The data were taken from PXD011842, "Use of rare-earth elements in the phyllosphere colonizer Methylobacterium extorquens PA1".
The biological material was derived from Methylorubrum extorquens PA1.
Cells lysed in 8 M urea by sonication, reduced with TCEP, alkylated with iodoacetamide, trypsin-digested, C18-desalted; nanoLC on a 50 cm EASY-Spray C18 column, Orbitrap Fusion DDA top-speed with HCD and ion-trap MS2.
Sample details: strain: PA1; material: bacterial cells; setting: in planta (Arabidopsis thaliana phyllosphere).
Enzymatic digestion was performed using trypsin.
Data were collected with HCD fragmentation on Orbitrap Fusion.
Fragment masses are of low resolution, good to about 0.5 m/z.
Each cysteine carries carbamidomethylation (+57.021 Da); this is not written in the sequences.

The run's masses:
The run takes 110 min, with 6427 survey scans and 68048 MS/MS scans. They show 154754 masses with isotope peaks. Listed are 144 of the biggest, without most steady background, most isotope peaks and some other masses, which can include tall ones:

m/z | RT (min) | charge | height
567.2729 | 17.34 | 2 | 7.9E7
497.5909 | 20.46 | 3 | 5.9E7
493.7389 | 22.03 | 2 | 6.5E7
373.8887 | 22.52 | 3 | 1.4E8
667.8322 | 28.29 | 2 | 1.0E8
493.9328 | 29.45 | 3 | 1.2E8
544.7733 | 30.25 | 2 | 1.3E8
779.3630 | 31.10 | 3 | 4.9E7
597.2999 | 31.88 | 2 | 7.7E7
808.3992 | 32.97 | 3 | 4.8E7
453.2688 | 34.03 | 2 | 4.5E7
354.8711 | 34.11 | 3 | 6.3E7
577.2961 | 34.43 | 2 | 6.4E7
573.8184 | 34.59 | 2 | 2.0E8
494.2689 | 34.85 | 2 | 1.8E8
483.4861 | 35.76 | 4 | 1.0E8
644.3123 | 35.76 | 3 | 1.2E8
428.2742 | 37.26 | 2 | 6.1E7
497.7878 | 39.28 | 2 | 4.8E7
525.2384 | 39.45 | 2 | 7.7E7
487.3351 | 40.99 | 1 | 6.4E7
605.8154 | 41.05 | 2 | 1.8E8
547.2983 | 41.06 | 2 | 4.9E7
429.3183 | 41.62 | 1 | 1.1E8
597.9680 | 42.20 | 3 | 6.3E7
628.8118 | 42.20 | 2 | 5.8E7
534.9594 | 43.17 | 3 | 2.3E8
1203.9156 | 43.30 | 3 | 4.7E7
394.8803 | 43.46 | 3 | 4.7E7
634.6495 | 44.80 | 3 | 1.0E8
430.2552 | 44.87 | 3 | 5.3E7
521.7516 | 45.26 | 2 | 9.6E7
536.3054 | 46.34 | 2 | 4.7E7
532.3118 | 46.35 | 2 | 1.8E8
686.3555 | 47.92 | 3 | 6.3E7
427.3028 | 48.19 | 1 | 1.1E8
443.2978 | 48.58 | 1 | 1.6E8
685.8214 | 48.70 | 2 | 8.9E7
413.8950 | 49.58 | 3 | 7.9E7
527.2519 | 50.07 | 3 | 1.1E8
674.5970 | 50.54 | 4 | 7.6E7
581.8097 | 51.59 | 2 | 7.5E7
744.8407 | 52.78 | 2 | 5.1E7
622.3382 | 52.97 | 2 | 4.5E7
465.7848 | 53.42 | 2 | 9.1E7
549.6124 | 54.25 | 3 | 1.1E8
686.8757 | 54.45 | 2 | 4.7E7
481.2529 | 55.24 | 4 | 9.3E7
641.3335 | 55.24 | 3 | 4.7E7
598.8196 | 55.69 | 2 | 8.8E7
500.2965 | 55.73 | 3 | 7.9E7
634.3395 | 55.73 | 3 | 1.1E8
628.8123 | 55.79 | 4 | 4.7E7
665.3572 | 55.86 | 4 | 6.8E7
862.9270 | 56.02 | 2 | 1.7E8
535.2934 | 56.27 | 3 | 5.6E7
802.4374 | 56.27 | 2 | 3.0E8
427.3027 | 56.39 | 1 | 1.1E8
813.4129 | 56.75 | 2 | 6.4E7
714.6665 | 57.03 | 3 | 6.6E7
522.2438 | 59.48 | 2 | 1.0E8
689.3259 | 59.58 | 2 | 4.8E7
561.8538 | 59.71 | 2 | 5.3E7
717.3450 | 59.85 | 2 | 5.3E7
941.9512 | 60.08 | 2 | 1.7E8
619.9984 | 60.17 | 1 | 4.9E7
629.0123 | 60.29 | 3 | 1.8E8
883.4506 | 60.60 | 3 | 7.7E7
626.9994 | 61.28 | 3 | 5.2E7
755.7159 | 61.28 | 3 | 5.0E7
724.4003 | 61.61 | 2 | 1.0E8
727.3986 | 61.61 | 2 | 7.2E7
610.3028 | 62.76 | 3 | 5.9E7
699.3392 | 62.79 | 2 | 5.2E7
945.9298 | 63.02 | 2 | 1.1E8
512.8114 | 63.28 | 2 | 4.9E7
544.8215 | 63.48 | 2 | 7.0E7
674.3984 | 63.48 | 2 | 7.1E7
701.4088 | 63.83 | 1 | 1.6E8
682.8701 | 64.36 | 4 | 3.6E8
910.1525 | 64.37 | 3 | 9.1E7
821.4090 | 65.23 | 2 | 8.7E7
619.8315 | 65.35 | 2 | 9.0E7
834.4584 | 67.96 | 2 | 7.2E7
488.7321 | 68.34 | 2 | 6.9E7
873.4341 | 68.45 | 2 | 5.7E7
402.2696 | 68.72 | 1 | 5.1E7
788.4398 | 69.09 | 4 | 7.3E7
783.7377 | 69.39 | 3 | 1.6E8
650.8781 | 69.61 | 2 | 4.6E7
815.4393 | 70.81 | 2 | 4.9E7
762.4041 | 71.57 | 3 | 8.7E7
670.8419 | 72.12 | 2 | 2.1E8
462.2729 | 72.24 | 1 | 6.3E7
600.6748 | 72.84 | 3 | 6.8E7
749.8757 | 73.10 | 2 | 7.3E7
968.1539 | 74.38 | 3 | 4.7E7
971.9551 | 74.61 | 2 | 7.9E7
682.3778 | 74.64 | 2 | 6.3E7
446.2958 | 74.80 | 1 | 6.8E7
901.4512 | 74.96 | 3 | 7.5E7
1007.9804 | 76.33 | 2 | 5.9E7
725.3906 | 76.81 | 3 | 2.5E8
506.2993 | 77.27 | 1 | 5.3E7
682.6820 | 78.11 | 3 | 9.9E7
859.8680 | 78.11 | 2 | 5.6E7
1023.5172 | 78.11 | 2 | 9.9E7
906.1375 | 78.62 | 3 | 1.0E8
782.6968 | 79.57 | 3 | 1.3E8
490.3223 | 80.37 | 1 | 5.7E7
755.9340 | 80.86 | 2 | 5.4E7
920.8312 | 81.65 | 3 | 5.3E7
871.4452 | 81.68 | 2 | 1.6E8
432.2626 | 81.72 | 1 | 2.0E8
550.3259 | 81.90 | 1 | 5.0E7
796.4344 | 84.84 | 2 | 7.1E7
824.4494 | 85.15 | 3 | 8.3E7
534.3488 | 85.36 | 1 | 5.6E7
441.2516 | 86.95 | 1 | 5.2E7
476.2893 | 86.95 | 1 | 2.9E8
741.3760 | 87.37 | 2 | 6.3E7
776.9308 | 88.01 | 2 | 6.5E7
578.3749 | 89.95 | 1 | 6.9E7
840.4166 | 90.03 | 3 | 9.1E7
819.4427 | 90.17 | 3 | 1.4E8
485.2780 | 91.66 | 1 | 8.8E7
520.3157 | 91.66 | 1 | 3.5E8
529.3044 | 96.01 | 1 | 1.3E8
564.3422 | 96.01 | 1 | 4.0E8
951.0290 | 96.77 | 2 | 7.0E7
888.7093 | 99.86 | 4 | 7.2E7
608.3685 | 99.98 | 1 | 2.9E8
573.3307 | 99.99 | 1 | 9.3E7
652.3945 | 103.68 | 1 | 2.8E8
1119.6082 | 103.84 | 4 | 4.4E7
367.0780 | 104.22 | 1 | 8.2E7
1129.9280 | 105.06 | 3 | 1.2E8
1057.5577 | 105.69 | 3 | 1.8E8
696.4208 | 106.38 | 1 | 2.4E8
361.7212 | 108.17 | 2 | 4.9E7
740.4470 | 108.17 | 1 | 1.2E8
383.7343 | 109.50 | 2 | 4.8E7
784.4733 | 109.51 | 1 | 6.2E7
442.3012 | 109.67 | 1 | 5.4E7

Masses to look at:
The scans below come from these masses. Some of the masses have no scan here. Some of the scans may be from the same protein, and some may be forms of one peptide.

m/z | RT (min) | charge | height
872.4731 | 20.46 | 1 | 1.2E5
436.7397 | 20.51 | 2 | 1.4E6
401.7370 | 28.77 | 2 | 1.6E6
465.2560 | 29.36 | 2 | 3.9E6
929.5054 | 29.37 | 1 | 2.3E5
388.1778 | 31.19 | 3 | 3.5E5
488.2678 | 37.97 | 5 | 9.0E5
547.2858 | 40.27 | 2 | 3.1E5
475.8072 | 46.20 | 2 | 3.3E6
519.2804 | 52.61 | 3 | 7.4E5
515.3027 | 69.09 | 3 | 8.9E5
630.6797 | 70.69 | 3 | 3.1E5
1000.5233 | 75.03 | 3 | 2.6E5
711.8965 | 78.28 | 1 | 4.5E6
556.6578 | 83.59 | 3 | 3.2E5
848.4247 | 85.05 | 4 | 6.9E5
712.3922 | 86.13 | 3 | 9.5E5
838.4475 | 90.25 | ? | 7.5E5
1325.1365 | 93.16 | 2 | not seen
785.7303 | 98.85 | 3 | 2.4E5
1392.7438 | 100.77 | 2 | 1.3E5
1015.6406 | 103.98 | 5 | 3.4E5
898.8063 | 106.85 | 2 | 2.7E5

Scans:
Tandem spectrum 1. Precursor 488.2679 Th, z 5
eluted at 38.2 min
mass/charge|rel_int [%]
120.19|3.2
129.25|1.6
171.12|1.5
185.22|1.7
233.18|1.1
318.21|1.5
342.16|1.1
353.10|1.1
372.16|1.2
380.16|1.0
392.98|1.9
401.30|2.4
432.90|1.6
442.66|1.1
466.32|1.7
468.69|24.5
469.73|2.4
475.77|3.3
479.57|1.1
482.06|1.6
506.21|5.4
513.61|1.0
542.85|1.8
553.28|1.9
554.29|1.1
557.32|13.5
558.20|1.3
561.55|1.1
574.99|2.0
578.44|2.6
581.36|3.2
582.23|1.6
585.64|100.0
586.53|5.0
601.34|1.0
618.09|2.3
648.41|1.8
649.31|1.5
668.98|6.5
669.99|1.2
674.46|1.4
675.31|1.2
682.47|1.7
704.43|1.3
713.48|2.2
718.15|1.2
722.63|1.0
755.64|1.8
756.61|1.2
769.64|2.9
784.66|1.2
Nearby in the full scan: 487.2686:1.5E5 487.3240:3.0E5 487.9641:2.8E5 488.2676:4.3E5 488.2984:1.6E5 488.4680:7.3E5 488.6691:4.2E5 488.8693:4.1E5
Peptide candidates: none found

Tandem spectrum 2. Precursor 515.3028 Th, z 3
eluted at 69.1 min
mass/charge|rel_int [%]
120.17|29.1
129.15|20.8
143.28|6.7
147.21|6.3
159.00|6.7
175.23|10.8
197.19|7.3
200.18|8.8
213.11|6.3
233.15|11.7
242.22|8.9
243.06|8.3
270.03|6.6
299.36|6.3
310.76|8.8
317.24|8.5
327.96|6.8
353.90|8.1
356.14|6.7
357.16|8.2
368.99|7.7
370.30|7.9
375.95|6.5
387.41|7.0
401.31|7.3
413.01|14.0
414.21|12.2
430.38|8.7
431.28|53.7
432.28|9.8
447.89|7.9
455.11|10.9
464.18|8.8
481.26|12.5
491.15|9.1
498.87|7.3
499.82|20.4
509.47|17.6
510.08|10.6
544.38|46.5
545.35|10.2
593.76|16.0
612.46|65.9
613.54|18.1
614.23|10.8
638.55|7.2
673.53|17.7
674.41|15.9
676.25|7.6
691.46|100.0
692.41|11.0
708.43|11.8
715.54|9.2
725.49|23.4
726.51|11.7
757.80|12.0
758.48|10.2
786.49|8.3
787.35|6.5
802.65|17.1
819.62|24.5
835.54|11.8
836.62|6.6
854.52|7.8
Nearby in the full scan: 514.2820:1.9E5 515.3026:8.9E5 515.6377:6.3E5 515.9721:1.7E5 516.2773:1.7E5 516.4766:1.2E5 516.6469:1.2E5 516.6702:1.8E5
Peptide candidates: {"KQLELLQFIQQR": "almost certain, 99%"}
Fragment matches: 120.17 (immonium F); 129.15 (b2^2); 175.23 (y1); 370.30 (b3); 431.28 (y3); 432.28 (y3 M+1); 509.47 (precursor-H2O^3); 544.38 (y4); 545.35 (y4 M+1); 612.46 (b5); 613.54 (b5 M+1); 691.46 (y5); 692.41 (y5 M+1); 708.43 (y11^2); 725.49 (b6); 726.51 (b6 M+1); 819.62 (y6); 835.54 (b7-H2O); 836.62 (b7-H2O M+1)

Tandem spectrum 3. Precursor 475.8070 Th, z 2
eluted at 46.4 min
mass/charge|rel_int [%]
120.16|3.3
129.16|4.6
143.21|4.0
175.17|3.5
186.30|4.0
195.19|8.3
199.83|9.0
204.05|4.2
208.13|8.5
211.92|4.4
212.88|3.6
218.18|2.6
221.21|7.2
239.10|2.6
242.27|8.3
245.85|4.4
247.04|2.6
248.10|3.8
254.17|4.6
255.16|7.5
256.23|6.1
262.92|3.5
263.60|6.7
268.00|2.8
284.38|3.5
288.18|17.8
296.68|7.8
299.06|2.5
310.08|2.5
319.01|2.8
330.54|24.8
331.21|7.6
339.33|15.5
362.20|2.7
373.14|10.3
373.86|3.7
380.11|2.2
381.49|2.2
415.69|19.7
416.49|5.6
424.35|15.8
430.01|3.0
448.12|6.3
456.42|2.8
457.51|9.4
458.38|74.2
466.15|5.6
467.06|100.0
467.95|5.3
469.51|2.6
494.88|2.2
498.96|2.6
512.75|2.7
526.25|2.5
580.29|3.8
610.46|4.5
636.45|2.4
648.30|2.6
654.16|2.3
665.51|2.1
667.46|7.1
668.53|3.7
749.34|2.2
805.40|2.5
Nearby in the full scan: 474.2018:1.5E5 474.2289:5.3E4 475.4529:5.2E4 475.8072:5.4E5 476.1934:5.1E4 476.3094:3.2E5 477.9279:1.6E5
Peptide candidates: none found

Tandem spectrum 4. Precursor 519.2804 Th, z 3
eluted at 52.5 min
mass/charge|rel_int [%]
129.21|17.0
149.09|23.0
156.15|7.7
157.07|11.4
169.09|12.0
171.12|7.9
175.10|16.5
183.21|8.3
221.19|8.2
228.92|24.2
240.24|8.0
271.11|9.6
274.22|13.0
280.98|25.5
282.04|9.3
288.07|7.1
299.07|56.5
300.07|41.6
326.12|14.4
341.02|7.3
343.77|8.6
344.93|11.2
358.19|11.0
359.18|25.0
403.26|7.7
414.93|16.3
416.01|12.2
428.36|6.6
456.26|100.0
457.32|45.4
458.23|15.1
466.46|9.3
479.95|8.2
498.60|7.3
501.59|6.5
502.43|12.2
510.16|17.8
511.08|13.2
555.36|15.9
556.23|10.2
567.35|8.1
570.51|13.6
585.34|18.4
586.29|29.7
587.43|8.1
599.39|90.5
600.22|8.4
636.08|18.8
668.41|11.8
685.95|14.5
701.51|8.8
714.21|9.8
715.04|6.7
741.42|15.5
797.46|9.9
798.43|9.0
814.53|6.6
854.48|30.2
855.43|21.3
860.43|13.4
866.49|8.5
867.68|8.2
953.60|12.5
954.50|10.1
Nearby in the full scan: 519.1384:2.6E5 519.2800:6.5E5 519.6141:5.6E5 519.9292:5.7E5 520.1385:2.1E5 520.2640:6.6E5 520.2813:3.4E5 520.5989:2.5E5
Peptide candidates: {"EGVMRLEGVEPAIR": "almost certain, 99%"}
Fragment matches: 157.07 (y1-H2O); 175.10 (y1); 271.11 (y2-NH3); 288.07 (y2); 343.77 (b6^2); 359.18 (y3); 456.26 (y4); 567.35 (y5-H2O); 570.51 (y10^2); 585.34 (y5); 599.39 (b11^2); 636.08 (y11^2); 714.21 (y13^2); 741.42 (y7)

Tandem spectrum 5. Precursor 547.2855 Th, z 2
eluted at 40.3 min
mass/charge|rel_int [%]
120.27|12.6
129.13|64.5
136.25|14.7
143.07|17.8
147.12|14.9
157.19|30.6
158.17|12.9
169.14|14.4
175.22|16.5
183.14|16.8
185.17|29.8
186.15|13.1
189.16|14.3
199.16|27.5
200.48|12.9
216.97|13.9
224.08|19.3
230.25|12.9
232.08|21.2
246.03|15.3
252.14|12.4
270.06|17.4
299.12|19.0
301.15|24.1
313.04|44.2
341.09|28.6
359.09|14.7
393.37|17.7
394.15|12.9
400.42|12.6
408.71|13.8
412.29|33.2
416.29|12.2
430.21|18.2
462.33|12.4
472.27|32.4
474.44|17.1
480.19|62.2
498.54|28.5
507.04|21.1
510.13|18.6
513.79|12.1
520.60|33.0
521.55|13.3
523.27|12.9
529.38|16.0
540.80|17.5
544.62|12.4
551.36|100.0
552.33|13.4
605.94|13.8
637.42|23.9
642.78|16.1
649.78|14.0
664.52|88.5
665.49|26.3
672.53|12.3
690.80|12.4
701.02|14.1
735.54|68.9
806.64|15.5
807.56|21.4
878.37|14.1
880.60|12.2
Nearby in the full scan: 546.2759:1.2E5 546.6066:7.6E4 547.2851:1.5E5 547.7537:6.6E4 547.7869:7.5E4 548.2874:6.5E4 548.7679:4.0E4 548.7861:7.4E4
Peptide candidates: {"ESAAAIAAYAR": "almost certain, 99%"}
Fragment matches: 136.25 (immonium Y); 157.19 (y1-H2O); 175.22 (y1); 189.16 (a2); 199.16 (b2-H2O); 216.97 (b2); 246.03 (y2); 270.06 (b3-H2O); 341.09 (b4-H2O); 359.09 (b4); 412.29 (b5-H2O); 430.21 (b5); 462.33 (y4-H2O); 480.19 (y4); 551.36 (y5); 552.33 (y5 M+1); 664.52 (y6); 665.49 (y6 M+1); 735.54 (y7); 806.64 (y8)

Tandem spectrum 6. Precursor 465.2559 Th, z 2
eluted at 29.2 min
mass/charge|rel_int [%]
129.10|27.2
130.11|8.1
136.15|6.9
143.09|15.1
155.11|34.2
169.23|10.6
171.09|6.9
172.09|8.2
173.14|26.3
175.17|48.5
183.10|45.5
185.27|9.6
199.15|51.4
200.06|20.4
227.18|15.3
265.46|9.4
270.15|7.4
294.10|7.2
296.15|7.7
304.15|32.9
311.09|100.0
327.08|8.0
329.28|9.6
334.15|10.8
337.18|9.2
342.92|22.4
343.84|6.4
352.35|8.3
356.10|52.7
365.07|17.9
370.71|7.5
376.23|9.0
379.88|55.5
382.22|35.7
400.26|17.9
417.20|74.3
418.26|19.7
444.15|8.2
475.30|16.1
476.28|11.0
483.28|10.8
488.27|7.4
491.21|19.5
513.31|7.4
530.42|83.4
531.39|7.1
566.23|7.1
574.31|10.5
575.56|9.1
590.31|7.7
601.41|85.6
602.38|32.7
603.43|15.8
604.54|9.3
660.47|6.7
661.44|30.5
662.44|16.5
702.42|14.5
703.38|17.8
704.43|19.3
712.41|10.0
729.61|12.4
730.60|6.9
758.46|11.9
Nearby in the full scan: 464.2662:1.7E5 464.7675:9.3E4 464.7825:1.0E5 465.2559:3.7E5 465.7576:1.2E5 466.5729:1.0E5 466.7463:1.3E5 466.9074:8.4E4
Peptide candidates: {"EAQALLER": "almost certain, 99%"}
Fragment matches: 173.14 (a2); 175.17 (y1); 183.10 (b2-H2O); 304.15 (y2); 311.09 (b3-H2O); 329.28 (b3); 382.22 (b4-H2O); 400.26 (b4); 417.20 (y3); 418.26 (y3 M+1); 530.42 (y4); 531.39 (y4 M+1); 601.41 (y5); 602.38 (y5 M+1); 712.41 (y6-NH3); 729.61 (y6); 730.60 (y6 M+1)

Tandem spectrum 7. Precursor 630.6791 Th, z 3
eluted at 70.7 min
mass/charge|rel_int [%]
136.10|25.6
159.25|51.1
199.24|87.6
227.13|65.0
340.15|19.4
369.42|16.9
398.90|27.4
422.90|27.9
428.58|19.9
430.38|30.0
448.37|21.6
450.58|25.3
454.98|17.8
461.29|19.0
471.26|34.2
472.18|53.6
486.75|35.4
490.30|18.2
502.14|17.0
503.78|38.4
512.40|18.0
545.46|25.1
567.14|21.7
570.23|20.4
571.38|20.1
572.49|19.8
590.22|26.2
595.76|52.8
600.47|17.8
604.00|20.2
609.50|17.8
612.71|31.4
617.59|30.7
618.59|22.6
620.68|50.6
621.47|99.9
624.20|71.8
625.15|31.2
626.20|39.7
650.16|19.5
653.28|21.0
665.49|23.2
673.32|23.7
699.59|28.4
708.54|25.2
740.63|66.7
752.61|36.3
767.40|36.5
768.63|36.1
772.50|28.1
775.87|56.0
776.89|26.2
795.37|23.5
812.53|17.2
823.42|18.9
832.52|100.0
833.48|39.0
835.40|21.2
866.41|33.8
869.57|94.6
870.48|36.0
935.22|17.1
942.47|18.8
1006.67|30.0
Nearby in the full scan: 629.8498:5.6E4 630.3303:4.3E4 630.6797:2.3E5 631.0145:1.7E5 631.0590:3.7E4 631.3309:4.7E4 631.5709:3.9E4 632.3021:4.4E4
Peptide candidates: {"LLLATDAWHPQVN[Deamidated]GVVR": "highly likely, 95%"}
Fragment matches: 159.25 (immonium W); 199.24 (a2); 227.13 (b2); 340.15 (b3); 430.38 (y4); 503.78 (y9^2); 512.40 (b5); 545.46 (y5); 624.20 (b11^2); 673.32 (b12^2); 740.63 (y13^2); 772.50 (y7); 775.87 (y14^2); 832.52 (y15^2); 869.57 (y8); 870.48 (y8 M+1); 1006.67 (y9)

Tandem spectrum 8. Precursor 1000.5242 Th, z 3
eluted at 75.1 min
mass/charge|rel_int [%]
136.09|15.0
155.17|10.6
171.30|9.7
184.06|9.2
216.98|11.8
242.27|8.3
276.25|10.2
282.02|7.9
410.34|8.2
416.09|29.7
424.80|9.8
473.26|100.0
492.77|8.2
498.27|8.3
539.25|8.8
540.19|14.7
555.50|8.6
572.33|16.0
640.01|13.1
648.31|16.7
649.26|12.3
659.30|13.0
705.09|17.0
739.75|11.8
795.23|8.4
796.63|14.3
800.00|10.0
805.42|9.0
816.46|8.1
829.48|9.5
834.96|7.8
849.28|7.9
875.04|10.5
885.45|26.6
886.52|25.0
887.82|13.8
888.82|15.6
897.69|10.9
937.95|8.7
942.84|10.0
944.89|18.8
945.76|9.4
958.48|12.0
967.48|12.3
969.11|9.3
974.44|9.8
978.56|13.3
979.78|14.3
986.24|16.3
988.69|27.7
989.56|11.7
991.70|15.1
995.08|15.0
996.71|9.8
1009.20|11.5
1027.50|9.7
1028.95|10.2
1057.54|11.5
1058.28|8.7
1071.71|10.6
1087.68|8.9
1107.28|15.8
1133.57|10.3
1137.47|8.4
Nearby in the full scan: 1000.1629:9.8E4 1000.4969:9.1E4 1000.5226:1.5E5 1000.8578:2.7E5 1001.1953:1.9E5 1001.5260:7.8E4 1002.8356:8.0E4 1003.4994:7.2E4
Peptide candidates: {"RLDVATTQPALQLYSGNNLDGSLVGPSGR": "almost certain, 98%"}
Fragment matches: 136.09 (immonium Y); 416.09 (y4); 473.26 (y5); 572.33 (y6); 829.48 (y9); 885.45 (b8); 1057.54 (y11); 1058.28 (y21^2)

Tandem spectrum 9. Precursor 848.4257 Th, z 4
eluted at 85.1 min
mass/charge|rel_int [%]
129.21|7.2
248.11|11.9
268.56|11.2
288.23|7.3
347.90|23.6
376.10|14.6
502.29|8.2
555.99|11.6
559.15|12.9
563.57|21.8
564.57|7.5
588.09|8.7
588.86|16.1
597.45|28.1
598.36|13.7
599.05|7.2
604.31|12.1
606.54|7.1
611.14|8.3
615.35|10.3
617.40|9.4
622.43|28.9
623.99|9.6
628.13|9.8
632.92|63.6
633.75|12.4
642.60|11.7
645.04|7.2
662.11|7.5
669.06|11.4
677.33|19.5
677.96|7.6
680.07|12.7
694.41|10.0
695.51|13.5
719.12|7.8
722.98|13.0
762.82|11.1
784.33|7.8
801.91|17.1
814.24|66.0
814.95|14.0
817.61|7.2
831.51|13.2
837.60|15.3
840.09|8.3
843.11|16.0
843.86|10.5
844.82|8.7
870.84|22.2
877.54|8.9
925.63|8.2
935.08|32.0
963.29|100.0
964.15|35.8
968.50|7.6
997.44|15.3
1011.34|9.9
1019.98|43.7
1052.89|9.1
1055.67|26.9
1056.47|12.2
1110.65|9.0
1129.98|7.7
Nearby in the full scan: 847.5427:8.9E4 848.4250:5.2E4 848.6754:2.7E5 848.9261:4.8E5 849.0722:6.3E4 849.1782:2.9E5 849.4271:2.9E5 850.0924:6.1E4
Peptide candidates: {"HDAGPGSPYDLTAAIGQISDEVAPREGEPVITK": "almost certain, 99%"}
Fragment matches: 129.21 (y1-H2O); 248.11 (y2); 555.99 (b11^2); 563.57 (y10^2); 599.05 (y11^2); 604.31 (b7-H2O); 606.54 (b12^2); 622.43 (b7); 642.60 (y18^3); 677.33 (b14^2); 719.12 (b8); 762.82 (b16^2); 814.24 (y15^2); 817.61 (b17-H2O^2); 870.84 (y16^2); 963.29 (y18^2); 997.44 (b10); 1019.98 (y19^2); 1110.65 (b11)

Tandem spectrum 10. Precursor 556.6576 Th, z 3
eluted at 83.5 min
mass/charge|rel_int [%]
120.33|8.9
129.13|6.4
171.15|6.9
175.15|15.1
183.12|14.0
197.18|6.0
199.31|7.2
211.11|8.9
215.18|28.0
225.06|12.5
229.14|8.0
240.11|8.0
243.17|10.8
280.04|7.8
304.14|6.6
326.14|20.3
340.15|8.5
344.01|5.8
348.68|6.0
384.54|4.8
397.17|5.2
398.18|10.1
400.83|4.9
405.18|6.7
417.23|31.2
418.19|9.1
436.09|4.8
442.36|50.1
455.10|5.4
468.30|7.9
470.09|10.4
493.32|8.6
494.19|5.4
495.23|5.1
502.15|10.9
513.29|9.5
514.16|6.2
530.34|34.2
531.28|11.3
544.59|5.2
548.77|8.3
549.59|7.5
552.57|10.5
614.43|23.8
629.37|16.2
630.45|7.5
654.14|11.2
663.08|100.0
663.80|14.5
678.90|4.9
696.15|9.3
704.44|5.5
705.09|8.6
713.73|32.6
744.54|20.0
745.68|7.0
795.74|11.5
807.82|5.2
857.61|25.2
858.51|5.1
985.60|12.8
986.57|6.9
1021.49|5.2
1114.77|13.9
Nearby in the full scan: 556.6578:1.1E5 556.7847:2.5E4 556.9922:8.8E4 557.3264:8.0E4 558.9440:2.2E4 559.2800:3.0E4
Peptide candidates: {"ELTPIEKLDVLIER": "about even, 50%", "ELTPLEKLDVLIER": "about even, 50%"}
Fragment matches, taking the likeliest candidate: 175.15 (y1); 215.18 (a2); 225.06 (b2-H2O); 243.17 (b2); 304.14 (y2); 326.14 (b3-H2O); 417.23 (y3); 418.19 (y3 M+1); 442.36 (y11^3); 493.32 (y8^2); 513.29 (y4-NH3); 530.34 (y4); 531.28 (y4 M+1); 614.43 (y10^2); 629.37 (y5); 630.45 (y5 M+1); 654.14 (y11-H2O^2); 663.08 (y11^2); 704.44 (y12-H2O^2); 713.73 (y12^2); 744.54 (y6); 745.68 (y6 M+1); 857.61 (y7); 858.51 (y7 M+1); 985.60 (y8); 986.57 (y8 M+1); 1021.49 (b9-H2O); 1114.77 (y9)

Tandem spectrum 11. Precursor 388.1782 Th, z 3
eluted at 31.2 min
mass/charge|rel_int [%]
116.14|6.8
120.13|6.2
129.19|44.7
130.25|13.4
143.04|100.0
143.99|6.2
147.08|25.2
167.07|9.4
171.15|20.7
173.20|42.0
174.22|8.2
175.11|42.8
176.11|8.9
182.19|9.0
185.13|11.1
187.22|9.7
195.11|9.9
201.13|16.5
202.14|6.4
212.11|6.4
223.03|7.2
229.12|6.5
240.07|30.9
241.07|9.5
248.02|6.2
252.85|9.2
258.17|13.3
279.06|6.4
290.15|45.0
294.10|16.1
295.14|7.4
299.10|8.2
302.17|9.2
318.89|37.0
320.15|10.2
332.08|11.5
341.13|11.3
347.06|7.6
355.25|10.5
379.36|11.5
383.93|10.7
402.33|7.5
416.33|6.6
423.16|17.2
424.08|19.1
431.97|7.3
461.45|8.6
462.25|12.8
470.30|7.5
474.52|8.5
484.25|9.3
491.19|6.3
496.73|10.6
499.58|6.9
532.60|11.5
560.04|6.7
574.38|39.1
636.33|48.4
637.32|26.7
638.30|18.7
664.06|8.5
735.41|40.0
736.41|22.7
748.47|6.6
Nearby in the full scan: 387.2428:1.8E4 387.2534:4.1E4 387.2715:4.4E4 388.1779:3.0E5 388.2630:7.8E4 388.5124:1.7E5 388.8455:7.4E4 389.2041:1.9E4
Peptide candidates: unknown

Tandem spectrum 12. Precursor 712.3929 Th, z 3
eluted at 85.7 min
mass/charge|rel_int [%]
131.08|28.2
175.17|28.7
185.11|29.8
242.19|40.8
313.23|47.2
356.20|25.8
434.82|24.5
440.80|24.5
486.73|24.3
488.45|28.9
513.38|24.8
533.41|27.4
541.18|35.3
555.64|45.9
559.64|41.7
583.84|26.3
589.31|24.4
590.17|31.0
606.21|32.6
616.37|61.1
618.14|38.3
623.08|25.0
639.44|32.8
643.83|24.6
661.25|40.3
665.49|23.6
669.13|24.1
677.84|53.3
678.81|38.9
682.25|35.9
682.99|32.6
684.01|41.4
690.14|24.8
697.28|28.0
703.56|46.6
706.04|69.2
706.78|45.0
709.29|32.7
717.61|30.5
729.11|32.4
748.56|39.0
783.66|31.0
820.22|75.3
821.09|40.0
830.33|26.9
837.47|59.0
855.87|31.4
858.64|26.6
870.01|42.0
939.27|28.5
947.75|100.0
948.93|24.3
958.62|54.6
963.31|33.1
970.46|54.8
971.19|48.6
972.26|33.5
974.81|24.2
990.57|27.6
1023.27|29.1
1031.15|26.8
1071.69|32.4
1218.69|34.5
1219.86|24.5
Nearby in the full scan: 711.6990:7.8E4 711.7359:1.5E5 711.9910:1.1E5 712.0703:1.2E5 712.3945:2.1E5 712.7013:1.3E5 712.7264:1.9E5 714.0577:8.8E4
Peptide candidates: {"LQALAPDAHFLGALTGEALAR": "almost certain, 99%"}
Fragment matches: 175.17 (y1); 242.19 (b2); 313.23 (b3); 589.31 (b11^2); 616.37 (y6); 618.14 (b12^2); 706.78 (precursor-H2O^3); 717.61 (y7); 820.22 (y16^2); 855.87 (y17^2); 947.75 (y19^2); 958.62 (y10); 1071.69 (y11); 1218.69 (y12); 1219.86 (y12 M+1)

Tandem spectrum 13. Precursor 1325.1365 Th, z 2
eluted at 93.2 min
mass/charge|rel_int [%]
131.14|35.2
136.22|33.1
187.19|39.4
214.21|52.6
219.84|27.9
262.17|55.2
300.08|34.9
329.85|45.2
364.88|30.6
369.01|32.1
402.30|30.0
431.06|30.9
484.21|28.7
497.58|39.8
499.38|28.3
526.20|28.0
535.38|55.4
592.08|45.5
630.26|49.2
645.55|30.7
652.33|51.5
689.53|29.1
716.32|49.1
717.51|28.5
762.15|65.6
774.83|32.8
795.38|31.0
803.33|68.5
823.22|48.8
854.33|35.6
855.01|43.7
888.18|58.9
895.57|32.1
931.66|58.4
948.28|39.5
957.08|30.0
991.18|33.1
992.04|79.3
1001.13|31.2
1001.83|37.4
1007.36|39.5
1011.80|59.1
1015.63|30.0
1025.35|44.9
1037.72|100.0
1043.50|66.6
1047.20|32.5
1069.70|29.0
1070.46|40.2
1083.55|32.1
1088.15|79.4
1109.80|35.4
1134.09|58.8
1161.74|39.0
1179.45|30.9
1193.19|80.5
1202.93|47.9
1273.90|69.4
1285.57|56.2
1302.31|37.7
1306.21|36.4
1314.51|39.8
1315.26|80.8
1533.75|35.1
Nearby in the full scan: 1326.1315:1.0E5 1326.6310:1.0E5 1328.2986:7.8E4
Peptide candidates: unknown

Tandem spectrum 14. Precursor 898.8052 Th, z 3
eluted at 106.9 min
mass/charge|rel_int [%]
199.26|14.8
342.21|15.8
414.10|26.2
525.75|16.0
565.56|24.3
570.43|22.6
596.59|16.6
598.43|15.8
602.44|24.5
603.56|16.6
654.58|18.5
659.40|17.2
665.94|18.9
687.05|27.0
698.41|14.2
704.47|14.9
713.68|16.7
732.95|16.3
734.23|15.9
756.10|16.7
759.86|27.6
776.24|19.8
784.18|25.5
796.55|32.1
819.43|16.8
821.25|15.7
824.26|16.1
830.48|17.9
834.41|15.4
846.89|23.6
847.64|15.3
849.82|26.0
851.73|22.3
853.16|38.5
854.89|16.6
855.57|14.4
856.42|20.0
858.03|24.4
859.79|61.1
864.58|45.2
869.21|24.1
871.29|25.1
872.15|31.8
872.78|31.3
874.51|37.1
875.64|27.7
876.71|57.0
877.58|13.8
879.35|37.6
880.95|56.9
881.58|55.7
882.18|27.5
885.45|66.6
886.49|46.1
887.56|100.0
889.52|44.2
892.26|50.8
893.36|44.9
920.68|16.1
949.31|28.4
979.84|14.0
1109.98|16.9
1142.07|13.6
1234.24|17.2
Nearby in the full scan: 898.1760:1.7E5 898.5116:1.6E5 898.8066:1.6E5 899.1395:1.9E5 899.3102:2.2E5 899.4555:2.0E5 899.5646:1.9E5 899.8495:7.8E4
Peptide candidates: none found

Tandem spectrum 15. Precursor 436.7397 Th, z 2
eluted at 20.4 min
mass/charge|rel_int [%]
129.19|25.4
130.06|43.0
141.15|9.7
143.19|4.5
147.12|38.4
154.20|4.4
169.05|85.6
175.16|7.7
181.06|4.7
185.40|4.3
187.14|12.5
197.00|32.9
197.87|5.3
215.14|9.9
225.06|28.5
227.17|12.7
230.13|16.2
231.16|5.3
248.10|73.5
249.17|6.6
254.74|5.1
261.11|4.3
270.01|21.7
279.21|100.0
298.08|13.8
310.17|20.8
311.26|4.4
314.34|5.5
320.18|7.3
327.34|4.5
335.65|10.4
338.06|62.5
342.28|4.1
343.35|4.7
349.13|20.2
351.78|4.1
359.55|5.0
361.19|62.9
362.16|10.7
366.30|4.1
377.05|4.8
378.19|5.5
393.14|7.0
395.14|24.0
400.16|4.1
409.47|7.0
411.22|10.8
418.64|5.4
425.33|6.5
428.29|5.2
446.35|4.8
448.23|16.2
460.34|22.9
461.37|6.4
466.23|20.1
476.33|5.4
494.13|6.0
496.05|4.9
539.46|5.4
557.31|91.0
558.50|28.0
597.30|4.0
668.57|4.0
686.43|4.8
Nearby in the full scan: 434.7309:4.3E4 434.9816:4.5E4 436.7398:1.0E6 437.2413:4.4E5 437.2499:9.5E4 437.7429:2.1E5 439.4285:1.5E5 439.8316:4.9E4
Peptide candidates: {"EGEPVITK": "almost certain, 99%"}
Fragment matches: 130.06 (y1-NH3); 147.12 (y1); 169.05 (b2-H2O); 187.14 (b2); 230.13 (y2-H2O); 248.10 (y2); 279.21 (y5^2); 298.08 (b3-H2O); 361.19 (y3); 362.16 (y3 M+1); 395.14 (b4-H2O); 460.34 (y4); 461.37 (y4 M+1); 494.13 (b5-H2O); 557.31 (y5); 558.50 (y5 M+1); 597.30 (a6); 686.43 (y6)

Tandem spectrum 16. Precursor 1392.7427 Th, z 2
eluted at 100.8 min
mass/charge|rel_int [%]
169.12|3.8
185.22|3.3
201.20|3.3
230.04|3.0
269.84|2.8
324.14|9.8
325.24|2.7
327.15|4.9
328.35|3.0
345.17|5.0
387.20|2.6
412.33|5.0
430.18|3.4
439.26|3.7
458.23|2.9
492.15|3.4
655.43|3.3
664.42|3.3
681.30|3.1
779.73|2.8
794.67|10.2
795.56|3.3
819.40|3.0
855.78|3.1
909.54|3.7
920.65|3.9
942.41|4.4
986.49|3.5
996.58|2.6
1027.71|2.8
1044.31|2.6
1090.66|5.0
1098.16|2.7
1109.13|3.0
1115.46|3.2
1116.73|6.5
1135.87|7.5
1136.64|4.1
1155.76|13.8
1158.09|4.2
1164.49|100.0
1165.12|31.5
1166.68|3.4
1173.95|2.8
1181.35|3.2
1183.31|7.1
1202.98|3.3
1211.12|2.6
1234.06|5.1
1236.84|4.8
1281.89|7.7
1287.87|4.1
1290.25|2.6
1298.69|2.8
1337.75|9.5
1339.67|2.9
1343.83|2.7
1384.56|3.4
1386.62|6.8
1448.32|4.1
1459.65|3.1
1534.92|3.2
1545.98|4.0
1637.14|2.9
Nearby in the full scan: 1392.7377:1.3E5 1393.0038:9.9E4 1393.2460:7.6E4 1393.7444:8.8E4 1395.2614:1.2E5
Peptide candidates: {"SLSGLPPEPASLSGSGLVLIDLQNTYR": "highly likely, 90%"}
Fragment matches: 201.20 (b2); 345.17 (b4); 439.26 (y3); 664.42 (y5-NH3); 794.67 (y6); 795.56 (y6 M+1); 909.54 (y7); 1135.87 (y9); 1164.49 (y22^2); 1236.84 (b13)

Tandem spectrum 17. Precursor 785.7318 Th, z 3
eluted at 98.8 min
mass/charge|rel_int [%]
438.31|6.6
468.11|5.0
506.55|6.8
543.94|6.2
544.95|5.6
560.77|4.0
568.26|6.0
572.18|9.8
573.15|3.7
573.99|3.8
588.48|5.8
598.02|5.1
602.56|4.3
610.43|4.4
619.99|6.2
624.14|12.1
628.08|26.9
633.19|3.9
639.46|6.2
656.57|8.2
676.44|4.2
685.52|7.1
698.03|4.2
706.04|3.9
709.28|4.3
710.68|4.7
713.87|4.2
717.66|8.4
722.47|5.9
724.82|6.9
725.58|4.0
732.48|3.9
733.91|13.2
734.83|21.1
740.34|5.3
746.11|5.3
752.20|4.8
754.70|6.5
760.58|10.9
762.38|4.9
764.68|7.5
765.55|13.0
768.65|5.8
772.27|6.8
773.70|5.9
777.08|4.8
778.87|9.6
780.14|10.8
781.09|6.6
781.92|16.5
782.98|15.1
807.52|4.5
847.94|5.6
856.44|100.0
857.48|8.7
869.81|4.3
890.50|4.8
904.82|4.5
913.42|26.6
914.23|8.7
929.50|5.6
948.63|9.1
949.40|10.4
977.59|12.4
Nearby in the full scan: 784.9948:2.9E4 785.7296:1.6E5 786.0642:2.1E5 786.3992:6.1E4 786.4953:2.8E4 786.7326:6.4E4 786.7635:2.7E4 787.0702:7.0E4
Peptide candidates: {"DGDDGANPFPDLPRPIFLSVGR": "highly likely, 90%"}
Fragment matches: 628.08 (y11^2); 656.57 (b13^2); 733.91 (y13^2); 734.83 (b14^2); 856.44 (y15^2); 913.42 (b17^2 or y16^2); 948.63 (y17^2)

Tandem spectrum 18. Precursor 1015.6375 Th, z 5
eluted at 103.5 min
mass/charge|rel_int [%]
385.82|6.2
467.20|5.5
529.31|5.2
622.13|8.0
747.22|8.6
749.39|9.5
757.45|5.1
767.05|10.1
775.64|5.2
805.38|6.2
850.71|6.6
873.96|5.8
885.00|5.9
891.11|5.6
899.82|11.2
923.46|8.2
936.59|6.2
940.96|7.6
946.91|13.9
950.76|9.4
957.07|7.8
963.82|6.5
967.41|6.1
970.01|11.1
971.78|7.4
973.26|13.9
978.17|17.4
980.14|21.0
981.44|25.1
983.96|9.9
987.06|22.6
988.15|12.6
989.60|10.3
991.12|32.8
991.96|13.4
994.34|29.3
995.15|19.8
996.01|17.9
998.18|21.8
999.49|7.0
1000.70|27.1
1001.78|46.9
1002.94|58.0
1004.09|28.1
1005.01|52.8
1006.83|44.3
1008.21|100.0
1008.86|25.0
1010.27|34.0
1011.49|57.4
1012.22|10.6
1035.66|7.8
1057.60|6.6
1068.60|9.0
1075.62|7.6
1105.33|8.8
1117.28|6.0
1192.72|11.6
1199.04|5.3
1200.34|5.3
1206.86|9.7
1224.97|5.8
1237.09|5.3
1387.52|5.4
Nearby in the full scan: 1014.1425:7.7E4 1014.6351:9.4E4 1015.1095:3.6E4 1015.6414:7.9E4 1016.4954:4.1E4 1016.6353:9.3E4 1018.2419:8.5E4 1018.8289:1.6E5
Peptide candidates: unidentified

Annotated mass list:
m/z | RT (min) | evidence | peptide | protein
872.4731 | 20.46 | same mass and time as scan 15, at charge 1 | EGEPVITK | Isochorismatase hydrolase (B7L135)
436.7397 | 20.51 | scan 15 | EGEPVITK | Isochorismatase hydrolase (B7L135)
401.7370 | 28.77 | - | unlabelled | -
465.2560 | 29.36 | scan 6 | EAQALLER | Isochorismatase hydrolase (B7L135)
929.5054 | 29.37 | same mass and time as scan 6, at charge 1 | EAQALLER | Isochorismatase hydrolase (B7L135)
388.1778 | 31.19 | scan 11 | unlabelled | -
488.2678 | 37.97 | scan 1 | unlabelled | -
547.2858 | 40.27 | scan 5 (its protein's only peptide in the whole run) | ESAAAIAAYAR | vapC (rests on one peptide)
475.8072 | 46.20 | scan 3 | unlabelled | -
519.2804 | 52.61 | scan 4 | EGVMRLEGVEPAIR | Isochorismatase hydrolase (B7L135)
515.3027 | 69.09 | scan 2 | KQLELLQFIQQR | lexA
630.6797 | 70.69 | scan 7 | LLLATDAWHPQVN[Deamidated]GVVR | Glycosyltransferase family 1 protein (A0AAX3WJV7)
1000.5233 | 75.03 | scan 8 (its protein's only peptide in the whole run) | RLDVATTQPALQLYSGNNLDGSLVGPSGR | Aldose 1-epimerase (A0A1S1P7B5) (rests on one peptide)
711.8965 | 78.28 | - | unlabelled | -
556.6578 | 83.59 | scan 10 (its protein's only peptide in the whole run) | ELTPIEKLDVLIER (I or L uncertain) | Uncharacterized protein (A0AAX3WB76) (rests on one peptide)
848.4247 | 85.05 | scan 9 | HDAGPGSPYDLTAAIGQISDEVAPREGEPVITK | Isochorismatase hydrolase (B7L135)
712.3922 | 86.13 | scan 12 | LQALAPDAHFLGALTGEALAR | Glycosyltransferase family 1 protein (A0AAX3WJV7)
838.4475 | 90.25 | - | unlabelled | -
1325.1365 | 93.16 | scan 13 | unlabelled | -
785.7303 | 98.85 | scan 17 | DGDDGANPFPDLPRPIFLSVGR | Glycosyltransferase family 1 protein (A0AAX3WJV7)
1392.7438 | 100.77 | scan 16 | SLSGLPPEPASLSGSGLVLIDLQNTYR | Isochorismatase hydrolase (B7L135)
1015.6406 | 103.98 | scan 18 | unlabelled | -
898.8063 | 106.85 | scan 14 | unlabelled | -

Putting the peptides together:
- Scans 4, 6, 9, 15 and 16: 5 peptides of Isochorismatase hydrolase (Mchl_4163, B7L135, Methylorubrum extorquens). These scans cover residues 9-57 and 70-102 of its 199 residues.
- Scans 7, 12 and 17: 3 peptides of Glycosyltransferase family 1 protein (KEC54_10175, A0AAX3WJV7, Methylorubrum extorquens). These scans cover residues 3-19, 171-192 and 223-243 of its 358 residues.